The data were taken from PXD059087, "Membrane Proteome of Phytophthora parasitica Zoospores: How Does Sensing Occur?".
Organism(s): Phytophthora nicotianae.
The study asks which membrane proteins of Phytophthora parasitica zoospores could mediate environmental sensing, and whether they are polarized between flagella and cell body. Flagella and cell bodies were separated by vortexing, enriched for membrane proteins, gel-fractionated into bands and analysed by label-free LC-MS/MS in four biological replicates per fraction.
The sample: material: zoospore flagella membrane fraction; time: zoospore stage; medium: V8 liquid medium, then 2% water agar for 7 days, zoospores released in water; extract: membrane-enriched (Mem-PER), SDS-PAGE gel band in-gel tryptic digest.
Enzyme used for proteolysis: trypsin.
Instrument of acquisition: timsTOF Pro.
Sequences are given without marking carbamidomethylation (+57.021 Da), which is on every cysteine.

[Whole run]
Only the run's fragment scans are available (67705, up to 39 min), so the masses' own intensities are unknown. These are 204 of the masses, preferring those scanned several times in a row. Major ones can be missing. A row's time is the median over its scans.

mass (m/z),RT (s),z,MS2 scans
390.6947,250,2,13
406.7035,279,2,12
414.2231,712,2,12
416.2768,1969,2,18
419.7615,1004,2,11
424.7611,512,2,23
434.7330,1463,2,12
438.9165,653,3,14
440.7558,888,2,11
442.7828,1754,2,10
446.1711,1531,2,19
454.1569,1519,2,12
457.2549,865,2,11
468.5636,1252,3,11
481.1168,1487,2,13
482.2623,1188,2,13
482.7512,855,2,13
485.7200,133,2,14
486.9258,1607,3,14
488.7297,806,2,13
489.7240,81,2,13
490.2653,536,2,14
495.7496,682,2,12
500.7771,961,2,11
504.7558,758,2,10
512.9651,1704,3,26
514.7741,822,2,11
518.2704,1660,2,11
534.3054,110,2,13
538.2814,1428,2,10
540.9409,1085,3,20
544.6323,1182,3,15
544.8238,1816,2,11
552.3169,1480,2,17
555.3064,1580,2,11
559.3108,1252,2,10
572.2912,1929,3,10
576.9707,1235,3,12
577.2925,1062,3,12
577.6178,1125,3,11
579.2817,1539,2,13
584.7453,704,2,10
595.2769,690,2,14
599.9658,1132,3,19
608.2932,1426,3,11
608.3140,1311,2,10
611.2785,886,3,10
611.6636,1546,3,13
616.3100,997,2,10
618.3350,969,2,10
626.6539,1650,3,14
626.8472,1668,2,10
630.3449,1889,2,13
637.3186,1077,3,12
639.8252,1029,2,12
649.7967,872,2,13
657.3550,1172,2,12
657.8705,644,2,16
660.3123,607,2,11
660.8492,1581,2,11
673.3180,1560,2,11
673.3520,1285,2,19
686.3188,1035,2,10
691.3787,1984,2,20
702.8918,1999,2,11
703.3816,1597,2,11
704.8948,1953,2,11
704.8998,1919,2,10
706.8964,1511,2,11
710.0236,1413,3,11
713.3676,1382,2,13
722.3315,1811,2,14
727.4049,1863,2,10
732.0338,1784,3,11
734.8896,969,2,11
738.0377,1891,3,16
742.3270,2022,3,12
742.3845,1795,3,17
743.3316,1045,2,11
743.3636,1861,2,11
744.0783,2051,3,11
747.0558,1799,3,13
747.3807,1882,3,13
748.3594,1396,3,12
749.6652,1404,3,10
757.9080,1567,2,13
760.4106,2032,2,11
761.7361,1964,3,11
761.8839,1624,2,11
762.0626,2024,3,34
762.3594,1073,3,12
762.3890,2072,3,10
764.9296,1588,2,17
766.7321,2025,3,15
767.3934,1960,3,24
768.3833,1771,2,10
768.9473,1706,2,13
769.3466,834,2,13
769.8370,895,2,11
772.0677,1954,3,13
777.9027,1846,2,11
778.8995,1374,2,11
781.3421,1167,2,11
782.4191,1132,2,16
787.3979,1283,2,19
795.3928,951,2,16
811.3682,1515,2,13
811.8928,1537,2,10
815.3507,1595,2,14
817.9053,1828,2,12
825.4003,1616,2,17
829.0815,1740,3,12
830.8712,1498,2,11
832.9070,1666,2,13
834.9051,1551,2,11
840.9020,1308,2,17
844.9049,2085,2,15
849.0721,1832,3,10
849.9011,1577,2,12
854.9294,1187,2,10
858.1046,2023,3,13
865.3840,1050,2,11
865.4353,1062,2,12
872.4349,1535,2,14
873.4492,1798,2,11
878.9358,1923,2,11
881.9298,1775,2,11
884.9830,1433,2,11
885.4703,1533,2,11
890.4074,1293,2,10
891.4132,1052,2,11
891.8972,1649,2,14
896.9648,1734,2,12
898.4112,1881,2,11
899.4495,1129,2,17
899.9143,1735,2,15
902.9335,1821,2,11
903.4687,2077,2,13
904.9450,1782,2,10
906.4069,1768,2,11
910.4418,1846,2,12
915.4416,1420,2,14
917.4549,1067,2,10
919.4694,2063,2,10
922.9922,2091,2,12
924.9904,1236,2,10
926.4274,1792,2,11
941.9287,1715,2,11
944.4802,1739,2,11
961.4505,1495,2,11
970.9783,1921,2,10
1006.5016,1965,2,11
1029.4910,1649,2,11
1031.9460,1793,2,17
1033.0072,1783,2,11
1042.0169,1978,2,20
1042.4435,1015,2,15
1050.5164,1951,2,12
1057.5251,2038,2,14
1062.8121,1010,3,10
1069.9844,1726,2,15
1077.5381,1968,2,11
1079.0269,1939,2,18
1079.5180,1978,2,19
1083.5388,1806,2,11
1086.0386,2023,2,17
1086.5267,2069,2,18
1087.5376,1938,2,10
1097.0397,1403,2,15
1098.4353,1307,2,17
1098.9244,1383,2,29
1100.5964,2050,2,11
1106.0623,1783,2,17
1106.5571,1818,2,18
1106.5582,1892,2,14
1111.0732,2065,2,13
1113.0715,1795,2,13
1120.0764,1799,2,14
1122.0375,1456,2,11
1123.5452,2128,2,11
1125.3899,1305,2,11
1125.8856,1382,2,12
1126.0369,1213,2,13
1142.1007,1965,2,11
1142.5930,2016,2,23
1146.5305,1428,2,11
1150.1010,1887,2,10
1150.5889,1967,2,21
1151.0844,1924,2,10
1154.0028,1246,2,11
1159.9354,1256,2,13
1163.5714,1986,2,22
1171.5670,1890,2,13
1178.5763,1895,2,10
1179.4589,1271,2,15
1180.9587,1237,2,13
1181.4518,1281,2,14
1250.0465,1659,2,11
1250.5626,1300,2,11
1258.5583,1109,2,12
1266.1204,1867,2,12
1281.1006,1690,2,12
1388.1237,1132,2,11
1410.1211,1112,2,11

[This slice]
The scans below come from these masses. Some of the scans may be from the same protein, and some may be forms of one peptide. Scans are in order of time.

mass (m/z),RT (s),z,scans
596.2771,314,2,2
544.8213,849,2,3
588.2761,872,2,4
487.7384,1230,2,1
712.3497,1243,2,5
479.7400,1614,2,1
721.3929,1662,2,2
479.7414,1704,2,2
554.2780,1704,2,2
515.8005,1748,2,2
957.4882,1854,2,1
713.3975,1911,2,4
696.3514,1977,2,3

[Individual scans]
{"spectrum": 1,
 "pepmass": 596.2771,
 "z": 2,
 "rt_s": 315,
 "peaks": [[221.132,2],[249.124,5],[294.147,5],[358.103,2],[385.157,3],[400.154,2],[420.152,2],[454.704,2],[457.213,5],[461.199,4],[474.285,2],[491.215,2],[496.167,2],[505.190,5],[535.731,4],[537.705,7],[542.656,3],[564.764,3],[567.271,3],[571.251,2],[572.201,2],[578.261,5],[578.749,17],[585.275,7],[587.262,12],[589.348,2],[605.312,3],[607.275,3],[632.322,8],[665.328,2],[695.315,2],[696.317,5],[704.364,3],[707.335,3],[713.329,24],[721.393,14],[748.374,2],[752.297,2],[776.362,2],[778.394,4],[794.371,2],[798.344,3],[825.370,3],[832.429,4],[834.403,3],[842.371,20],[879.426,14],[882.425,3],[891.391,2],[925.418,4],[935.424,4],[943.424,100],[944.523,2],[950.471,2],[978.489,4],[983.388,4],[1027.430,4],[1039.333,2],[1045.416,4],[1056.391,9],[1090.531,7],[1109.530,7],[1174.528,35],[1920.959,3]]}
Proposed peptide: TFTEQQYM(+15.99)K [secure]
Labelled peaks:
- 221.13: a2
- 249.12: b2
- 294.15: y2
- 457.21: y3
- 461.20: b4-H2O
- 585.28: y4
- 587.26: p-H2O++
- 607.28: b5
- 713.33: y5
- 842.37: y6
- 879.43: y7-CH4SO
- 925.42: y7-H2O
- 943.42: y7
- 1027.43: b8-H2O
- 1045.42: b8

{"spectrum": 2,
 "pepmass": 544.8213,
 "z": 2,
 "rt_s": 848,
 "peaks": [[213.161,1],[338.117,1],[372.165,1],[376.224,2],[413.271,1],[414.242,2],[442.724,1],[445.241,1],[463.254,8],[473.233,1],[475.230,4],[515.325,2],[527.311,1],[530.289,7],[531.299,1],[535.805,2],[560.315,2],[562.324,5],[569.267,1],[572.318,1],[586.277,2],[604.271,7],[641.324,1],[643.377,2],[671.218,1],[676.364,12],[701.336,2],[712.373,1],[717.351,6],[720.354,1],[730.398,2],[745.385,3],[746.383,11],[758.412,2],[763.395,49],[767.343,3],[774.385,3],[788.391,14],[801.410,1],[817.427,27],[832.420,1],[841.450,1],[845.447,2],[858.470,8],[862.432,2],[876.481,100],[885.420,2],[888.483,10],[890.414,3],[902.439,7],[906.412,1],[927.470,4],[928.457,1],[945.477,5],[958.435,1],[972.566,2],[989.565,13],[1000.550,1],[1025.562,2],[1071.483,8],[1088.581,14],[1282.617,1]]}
Proposed peptide: VILSNVSGTAK [secure]
Labelled peaks:
- 213.16: b2
- 376.22: y4
- 413.27: b4
- 445.24: y5-H2O
- 463.25: y5
- 527.31: b5
- 535.81: p-H2O++
- 562.32: y6
- 676.36: y7
- 745.39: y8-H2O
- 763.40: y8
- 858.47: y9-H2O
- 876.48: y9
- 989.57: y10

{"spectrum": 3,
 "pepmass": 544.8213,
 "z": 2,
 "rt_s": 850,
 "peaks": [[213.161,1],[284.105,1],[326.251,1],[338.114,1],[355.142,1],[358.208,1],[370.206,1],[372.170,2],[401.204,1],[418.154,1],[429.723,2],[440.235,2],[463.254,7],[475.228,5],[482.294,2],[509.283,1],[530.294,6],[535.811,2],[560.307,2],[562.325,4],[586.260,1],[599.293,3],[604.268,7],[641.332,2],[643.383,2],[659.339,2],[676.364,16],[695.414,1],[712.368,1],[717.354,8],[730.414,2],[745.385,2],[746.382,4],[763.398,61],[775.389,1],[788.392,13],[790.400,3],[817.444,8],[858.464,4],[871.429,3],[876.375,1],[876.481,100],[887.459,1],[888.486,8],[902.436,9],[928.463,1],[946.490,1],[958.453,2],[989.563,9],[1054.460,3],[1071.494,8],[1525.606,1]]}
Same precursor as scan 2 and at about the same time. Recurring here: that scan's b2, y5, y6, y7, y8, y9 and y10.
Proposed peptide: VILSNVSGTAK [secure]
Labelled peaks:
- 213.16: b2
- 358.21: y4-H2O
- 463.25: y5
- 535.81: p-H2O++
- 562.33: y6
- 659.34: y7-NH3
- 676.36: y7
- 695.41: b7-H2O
- 745.39: y8-H2O
- 763.40: y8
- 858.46: y9-H2O
- 876.48: y9
- 989.56: y10

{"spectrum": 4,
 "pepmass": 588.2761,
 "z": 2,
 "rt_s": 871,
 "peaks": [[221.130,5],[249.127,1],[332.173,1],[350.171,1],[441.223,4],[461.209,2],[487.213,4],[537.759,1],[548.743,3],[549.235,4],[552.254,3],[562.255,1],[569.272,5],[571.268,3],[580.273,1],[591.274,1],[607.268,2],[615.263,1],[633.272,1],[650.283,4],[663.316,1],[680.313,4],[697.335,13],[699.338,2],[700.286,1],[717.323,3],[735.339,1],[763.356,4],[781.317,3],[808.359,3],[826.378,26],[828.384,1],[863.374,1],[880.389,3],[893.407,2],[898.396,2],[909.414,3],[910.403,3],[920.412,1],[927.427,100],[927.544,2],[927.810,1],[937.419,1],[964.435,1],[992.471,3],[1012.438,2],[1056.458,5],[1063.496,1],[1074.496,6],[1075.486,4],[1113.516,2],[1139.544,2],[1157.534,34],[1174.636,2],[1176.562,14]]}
Compared with scan 1, this peptide measures about 16.00 Da lighter. Recurring here: that scan's b2 and b5. Moved by the same mass: scan 1's y4 to 569.27, y5 to 697.34, y6 to 826.38, y7 to 927.43.
Proposed peptide: TFTEQQYMK [secure]
Labelled peaks:
- 221.13: a2
- 249.13: b2
- 350.17: b3
- 441.22: y3
- 461.21: b4-H2O
- 487.21: int TEQQ
- 537.76: y8++
- 549.24: int EQQY
- 552.25: y4-NH3
- 569.27: y4
- 607.27: b5
- 680.31: y5-NH3
- 697.34: y5
- 717.32: b6-H2O
- 735.34: b6
- 808.36: y6-H2O
- 826.38: y6
- 880.39: b7-H2O
- 898.40: b7
- 909.41: y7-H2O
- 910.40: y7-NH3
- 927.43: y7
- 1074.50: y8

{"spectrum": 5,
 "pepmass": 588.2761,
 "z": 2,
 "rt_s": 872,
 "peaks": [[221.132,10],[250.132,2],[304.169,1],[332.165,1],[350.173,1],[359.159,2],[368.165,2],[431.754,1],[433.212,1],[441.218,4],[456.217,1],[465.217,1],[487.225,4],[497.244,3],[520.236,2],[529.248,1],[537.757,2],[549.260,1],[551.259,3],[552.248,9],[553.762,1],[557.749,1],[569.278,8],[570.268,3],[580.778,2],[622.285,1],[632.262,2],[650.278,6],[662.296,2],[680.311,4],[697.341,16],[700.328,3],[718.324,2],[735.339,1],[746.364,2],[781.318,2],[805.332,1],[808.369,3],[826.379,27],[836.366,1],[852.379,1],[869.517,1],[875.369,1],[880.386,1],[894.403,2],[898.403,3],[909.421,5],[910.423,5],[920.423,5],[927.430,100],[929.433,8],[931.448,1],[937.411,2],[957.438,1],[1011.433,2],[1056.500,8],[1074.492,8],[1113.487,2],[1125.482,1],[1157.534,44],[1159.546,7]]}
Same precursor as scan 4 and at about the same time. The peaks in common include that scan's b7, y3, y4, y5, y6, y7, y8 and y8++.
Proposed peptide: TFTEQQYMK [secure]
Labelled peaks:
- 221.13: a2
- 332.17: b3-H2O
- 350.17: b3
- 359.16: int TEQ
- 441.22: y3
- 529.25: y8-NH3++
- 537.76: y8++
- 552.25: y4-NH3
- 569.28: y4
- 680.31: y5-NH3
- 697.34: y5
- 735.34: b6
- 808.37: y6-H2O
- 826.38: y6
- 880.39: b7-H2O
- 898.40: b7
- 909.42: y7-H2O
- 927.43: y7
- 1011.43: b8-H2O
- 1056.50: y8-H2O
- 1074.49: y8

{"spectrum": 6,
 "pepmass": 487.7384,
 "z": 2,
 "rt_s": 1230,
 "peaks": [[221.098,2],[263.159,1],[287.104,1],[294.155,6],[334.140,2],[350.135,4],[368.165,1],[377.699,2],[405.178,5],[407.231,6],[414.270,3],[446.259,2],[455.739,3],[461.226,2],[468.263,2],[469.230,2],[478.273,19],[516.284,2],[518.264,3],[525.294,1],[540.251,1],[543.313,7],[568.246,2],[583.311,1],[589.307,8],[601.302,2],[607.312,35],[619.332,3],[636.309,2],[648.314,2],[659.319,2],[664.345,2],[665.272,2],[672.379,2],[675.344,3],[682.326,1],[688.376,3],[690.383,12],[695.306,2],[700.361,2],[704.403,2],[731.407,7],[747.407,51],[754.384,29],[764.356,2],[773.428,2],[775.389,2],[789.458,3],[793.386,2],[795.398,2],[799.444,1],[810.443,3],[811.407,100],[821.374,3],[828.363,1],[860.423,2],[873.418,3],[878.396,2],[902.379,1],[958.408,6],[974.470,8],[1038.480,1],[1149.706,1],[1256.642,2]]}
Proposed peptide: YGFEAIM(+15.99)K [uncertain] / YGFEALM(+15.99)K [uncertain]
I/L variants: identical fragment masses.
Labelled peaks (first sequence):
- 294.16: y2
- 334.14: int GFE
- 368.17: b3
- 377.70: y6++
- 405.18: int GFEA
- 407.23: y3
- 455.74: p-CH4SO++
- 478.27: y4
- 540.25: a5
- 543.31: y5-CH4SO
- 568.25: b5
- 589.31: y5-H2O
- 607.31: y5
- 690.38: y6-CH4SO
- 747.41: y7-CH4SO
- 754.38: y6
- 793.39: y7-H2O
- 811.41: y7
- 828.36: b7
- 974.47: p

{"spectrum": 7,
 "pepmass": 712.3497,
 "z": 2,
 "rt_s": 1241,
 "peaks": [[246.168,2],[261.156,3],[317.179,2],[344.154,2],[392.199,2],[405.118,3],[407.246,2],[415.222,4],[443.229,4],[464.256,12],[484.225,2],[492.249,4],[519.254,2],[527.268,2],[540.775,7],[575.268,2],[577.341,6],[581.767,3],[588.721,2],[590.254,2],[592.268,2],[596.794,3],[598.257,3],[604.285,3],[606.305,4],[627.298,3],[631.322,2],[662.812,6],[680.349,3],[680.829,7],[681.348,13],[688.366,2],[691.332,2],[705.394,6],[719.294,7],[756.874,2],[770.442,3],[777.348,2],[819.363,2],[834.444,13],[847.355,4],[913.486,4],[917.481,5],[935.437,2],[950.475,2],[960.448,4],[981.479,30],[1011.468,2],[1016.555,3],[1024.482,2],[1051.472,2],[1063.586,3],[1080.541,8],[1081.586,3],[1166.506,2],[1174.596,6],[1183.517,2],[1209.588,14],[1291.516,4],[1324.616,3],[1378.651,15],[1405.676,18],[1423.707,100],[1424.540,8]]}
Proposed peptide: VDEVM(+15.99)EQLGLM(+15.99)K [secure]
Labelled peaks:
- 464.26: y4
- 540.78: y9++
- 577.34: y5
- 590.25: b5
- 662.81: y11++
- 680.35: p-CH4SO++
- 688.37: y6-NH3
- 705.39: y6
- 719.29: b6
- 770.44: y7-CH4SO
- 819.36: a7
- 834.44: y7
- 847.36: b7
- 917.48: y8-CH4SO
- 960.45: b8
- 981.48: y8
- 1016.56: y9-CH4SO
- 1080.54: y9
- 1209.59: y10
- 1324.62: y11

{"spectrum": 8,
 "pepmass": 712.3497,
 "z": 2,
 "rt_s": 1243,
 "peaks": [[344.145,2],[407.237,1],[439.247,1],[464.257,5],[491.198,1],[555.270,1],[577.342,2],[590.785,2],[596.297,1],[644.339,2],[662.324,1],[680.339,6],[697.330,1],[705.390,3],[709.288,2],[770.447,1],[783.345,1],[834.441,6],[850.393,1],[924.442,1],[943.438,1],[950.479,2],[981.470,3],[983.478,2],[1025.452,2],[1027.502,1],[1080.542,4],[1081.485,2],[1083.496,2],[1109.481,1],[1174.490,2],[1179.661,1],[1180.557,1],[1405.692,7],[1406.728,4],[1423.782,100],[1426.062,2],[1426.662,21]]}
The same precursor as scan 7 and at about the same time. The peaks in common include scan 7's y4, y5, y6, y7, y8 and y9.
Proposed peptide: VDEVM(+15.99)EQLGLM(+15.99)K [probable]
Labelled peaks:
- 344.15: b3
- 407.24: y3
- 464.26: y4
- 577.34: y5
- 596.30: y10-H2O++
- 705.39: y6
- 834.44: y7
- 981.47: y8
- 1080.54: y9

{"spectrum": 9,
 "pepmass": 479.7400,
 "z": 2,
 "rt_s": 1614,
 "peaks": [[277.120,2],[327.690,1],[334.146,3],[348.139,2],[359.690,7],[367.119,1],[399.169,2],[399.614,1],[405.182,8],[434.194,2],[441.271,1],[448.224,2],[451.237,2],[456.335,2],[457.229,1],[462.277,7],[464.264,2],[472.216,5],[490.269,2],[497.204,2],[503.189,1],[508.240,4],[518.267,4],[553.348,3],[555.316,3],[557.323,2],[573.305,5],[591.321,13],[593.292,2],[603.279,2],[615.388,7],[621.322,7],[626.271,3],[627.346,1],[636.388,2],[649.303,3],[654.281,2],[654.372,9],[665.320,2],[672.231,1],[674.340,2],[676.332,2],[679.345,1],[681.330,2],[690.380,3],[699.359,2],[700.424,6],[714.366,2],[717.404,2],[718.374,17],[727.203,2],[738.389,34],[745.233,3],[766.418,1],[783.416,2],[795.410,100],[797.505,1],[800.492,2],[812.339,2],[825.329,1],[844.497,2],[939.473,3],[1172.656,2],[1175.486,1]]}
Proposed peptide: YGFEAIMK [uncertain] / YGFEALMK [uncertain]
I/L variants: identical fragment masses.
Labelled peaks (first sequence):
- 277.12: int FE
- 405.18: int GFEA
- 462.28: y4
- 497.20: b4
- 573.31: y5-H2O
- 591.32: y5
- 681.33: b6
- 738.39: y6
- 795.41: y7

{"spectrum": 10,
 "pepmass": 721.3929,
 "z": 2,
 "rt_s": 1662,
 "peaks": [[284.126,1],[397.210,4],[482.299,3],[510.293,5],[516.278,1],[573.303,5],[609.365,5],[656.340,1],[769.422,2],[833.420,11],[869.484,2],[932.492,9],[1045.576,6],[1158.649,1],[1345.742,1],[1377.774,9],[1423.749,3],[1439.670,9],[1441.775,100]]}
Proposed peptide: PGELLVIM(+15.99)GPSGAGK [probable]
Labelled peaks:
- 284.13: b3
- 397.21: b4
- 482.30: a5
- 510.29: b5
- 516.28: y6
- 573.30: y7
- 609.37: b6
- 656.34: y8-CH4SO
- 769.42: y9-CH4SO
- 833.42: y9
- 869.48: b8
- 932.49: y10
- 1045.58: y11
- 1158.65: y12
- 1441.78: p

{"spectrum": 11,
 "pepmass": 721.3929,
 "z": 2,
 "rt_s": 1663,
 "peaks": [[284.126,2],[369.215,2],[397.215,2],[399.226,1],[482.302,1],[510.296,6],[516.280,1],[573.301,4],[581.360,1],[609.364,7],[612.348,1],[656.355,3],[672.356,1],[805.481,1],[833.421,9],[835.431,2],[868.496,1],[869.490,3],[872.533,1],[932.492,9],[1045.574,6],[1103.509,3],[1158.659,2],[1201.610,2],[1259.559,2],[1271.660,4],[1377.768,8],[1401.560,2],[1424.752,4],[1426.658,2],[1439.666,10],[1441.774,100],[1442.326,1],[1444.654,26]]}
The same precursor as scan 10 and at about the same time. Recurring here: that scan's b6, b8, y6, y7, y9, y10, y11 and y12.
Proposed peptide: PGELLVIM(+15.99)GPSGAGK [probable]
Labelled peaks:
- 284.13: b3
- 369.22: a4
- 397.22: b4
- 482.30: a5
- 510.30: b5
- 516.28: y6
- 573.30: y7
- 609.36: b6
- 805.48: b8-CH4SO
- 833.42: y9
- 868.50: y10-CH4SO
- 869.49: b8
- 932.49: y10
- 1045.57: y11
- 1158.66: y12
- 1441.77: p

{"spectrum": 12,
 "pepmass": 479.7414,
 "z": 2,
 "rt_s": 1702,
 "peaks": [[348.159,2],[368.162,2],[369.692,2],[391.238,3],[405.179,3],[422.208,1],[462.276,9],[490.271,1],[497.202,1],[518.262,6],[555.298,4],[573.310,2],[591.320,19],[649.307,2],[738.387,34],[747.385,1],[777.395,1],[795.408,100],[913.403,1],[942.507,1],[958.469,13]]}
Proposed peptide: YGFEAIMK [uncertain] / YGFEALMK [uncertain]
I/L variants: identical fragment masses.
Labelled peaks (first sequence):
- 348.16: int FEA
- 368.16: b3
- 369.69: y6++
- 391.24: y3
- 405.18: int GFEA
- 462.28: y4
- 497.20: b4
- 573.31: y5-H2O
- 591.32: y5
- 738.39: y6
- 777.40: y7-H2O
- 795.41: y7
- 958.47: p

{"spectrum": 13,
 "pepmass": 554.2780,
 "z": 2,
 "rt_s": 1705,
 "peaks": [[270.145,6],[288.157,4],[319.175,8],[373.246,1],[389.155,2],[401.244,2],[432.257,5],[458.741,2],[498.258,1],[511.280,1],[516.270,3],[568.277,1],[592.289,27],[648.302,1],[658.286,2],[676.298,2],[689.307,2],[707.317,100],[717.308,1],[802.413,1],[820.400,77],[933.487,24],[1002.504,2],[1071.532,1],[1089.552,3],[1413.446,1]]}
Proposed peptide: SSLLDCISGR [secure]
Labelled peaks:
- 270.15: b3-H2O
- 288.16: b3
- 319.18: y3
- 373.25: a4
- 401.24: b4
- 432.26: y4
- 498.26: b5-H2O
- 516.27: b5
- 592.29: y5
- 648.30: a6
- 658.29: b6-H2O
- 676.30: b6
- 689.31: y6-H2O
- 707.32: y6
- 820.40: y7
- 933.49: y8
- 1002.50: y9-H2O

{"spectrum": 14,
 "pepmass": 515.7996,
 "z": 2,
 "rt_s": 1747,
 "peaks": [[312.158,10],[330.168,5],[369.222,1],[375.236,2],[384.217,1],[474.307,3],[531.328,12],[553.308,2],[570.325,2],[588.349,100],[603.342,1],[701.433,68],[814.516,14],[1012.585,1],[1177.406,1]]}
Proposed peptide: DTLIGGVSLR [secure]
Labelled peaks:
- 312.16: b3-H2O
- 330.17: b3
- 375.24: y3
- 474.31: y4
- 531.33: y5
- 588.35: y6
- 701.43: y7
- 814.52: y8

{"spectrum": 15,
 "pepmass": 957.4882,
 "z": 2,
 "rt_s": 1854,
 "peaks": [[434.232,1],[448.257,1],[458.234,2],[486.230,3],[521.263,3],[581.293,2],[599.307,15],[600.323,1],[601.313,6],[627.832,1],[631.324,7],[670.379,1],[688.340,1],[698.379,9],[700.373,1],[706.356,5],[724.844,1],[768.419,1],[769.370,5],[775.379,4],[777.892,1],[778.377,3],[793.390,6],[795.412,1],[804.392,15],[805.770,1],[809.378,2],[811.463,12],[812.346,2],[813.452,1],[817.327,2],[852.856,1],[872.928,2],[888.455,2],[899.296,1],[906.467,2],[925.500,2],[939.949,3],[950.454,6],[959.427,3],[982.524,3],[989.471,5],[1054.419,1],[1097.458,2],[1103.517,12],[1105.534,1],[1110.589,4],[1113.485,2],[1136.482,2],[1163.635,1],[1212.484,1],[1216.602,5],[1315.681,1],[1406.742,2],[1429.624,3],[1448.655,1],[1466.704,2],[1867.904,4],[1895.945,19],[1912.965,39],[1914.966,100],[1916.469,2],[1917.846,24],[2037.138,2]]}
Proposed peptide: AVEGEIVLNGQPWSDATK [probable]
Labelled peaks:
- 434.23: y4
- 486.23: y9-H2O++
- 521.26: y5
- 581.29: b6-H2O
- 599.31: b6
- 670.38: a7
- 698.38: b7
- 706.36: y13-NH3++
- 804.39: y7
- 811.46: b8
- 925.50: b9
- 982.52: b10
- 989.47: y9
- 1103.52: y10
- 1110.59: b11
- 1216.60: y11
- 1315.68: y12

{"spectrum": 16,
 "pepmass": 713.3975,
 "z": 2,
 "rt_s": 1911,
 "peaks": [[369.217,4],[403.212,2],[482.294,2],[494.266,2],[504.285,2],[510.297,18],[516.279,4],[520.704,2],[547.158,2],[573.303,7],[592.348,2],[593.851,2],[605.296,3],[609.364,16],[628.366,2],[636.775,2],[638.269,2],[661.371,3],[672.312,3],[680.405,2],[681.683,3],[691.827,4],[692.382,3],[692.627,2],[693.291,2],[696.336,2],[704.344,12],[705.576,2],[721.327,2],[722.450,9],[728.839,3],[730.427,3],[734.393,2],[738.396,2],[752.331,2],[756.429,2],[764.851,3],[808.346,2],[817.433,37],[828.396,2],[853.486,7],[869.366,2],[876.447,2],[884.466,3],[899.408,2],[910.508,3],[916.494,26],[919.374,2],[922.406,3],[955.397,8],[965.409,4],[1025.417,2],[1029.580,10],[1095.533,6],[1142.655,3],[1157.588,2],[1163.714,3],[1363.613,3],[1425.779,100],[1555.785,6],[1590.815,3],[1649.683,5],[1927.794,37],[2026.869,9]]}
Against scan 10, this peptide measures about 15.99 Da lighter. The peaks in common include that scan's b5, b6, y6 and y7. Moved by the same mass: scan 10's b8 to 853.49, y9 to 817.43, y10 to 916.49, y11 to 1029.58, y12 to 1142.66.
Proposed peptide: PGELLVIMGPSGAGK [secure]
Labelled peaks:
- 510.30: b5
- 516.28: y6
- 573.30: y7
- 609.36: b6
- 704.34: y8
- 722.45: b7
- 817.43: y9
- 853.49: b8
- 910.51: b9
- 916.49: y10
- 1029.58: y11
- 1142.66: y12
- 1425.78: p

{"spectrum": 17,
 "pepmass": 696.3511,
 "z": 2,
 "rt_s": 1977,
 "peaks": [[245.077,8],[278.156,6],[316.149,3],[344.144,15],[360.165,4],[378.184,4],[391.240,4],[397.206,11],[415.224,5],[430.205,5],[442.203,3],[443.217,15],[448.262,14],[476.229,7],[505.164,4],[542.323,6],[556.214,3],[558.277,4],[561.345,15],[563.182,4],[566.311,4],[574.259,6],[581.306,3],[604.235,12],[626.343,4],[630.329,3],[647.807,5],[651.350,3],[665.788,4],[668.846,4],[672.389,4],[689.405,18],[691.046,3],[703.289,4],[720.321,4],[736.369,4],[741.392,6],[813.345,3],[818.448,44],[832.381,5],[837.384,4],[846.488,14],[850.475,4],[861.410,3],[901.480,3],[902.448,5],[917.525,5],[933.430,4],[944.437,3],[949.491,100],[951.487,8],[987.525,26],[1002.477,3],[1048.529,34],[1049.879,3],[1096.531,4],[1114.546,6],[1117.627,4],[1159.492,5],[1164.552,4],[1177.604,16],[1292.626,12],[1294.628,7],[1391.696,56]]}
Relative to scan 7, this peptide measures about 32.00 Da lighter. Shifted by that mass: scan 7's y8 to 949.49, y10 to 1177.60, y11 to 1292.63.
Proposed peptide: VDEVMEQLGLMK [secure]
Labelled peaks:
- 245.08: int DE
- 278.16: y2
- 316.15: a3
- 344.14: b3
- 391.24: y3
- 415.22: a4
- 443.22: b4
- 448.26: y4
- 561.35: y5
- 574.26: b5
- 672.39: y6-NH3
- 689.41: y6
- 703.29: b6
- 813.35: b7-H2O
- 818.45: y7
- 944.44: b8
- 949.49: y8
- 1096.53: b10-H2O
- 1114.55: b10
- 1177.60: y10
- 1292.63: y11
- 1391.70: p

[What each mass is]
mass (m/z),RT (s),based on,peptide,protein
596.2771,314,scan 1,TFTEQQYM(+15.99)K,ATP-binding Cassette (ABC) Superfamily (A0A0W8DUS1)
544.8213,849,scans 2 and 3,VILSNVSGTAK,ATP-binding Cassette (ABC) Superfamily (A0A0W8DUS1)
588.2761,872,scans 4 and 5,TFTEQQYMK,ATP-binding Cassette (ABC) Superfamily (A0A0W8DUS1)
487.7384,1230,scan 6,YGFEAIM(+15.99)K (I or L uncertain),ATP-binding Cassette (ABC) Superfamily (A0A0W8DUS1)
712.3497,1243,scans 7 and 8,VDEVM(+15.99)EQLGLM(+15.99)K,ATP-binding Cassette (ABC) Superfamily (A0A0W8DUS1)
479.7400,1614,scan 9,YGFEAIMK (I or L uncertain),ATP-binding Cassette (ABC) Superfamily (A0A0W8DUS1)
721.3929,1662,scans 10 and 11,PGELLVIM(+15.99)GPSGAGK,ATP-binding Cassette (ABC) Superfamily (A0A0W8DUS1)
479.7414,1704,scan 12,YGFEAIMK (I or L uncertain),ATP-binding Cassette (ABC) Superfamily (A0A0W8DUS1)
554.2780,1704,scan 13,SSLLDCISGR,ATP-binding Cassette (ABC) Superfamily (A0A0W8DUS1)
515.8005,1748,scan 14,DTLIGGVSLR,ATP-binding Cassette (ABC) Superfamily (A0A0W8DUS1)
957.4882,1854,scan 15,AVEGEIVLNGQPWSDATK,ATP-binding Cassette (ABC) Superfamily (A0A0W8DUS1)
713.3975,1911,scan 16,PGELLVIMGPSGAGK,ATP-binding Cassette (ABC) Superfamily (A0A0W8DUS1)
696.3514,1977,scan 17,VDEVMEQLGLMK,ATP-binding Cassette (ABC) Superfamily (A0A0W8DUS1)

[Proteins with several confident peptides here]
- Scans 1, 2, 3, 4, 5, 6, 7, 8, 9, 10, 11, 12, 13, 14, 15, 16 and 17: 8 peptides of ATP-binding Cassette (ABC) Superfamily (AM587_10002086, A0A0W8DUS1). These scans cover residues 67-102, 105-122, 155-163, 165-176, 179-188 and 1099-1106 of its 1173 residues.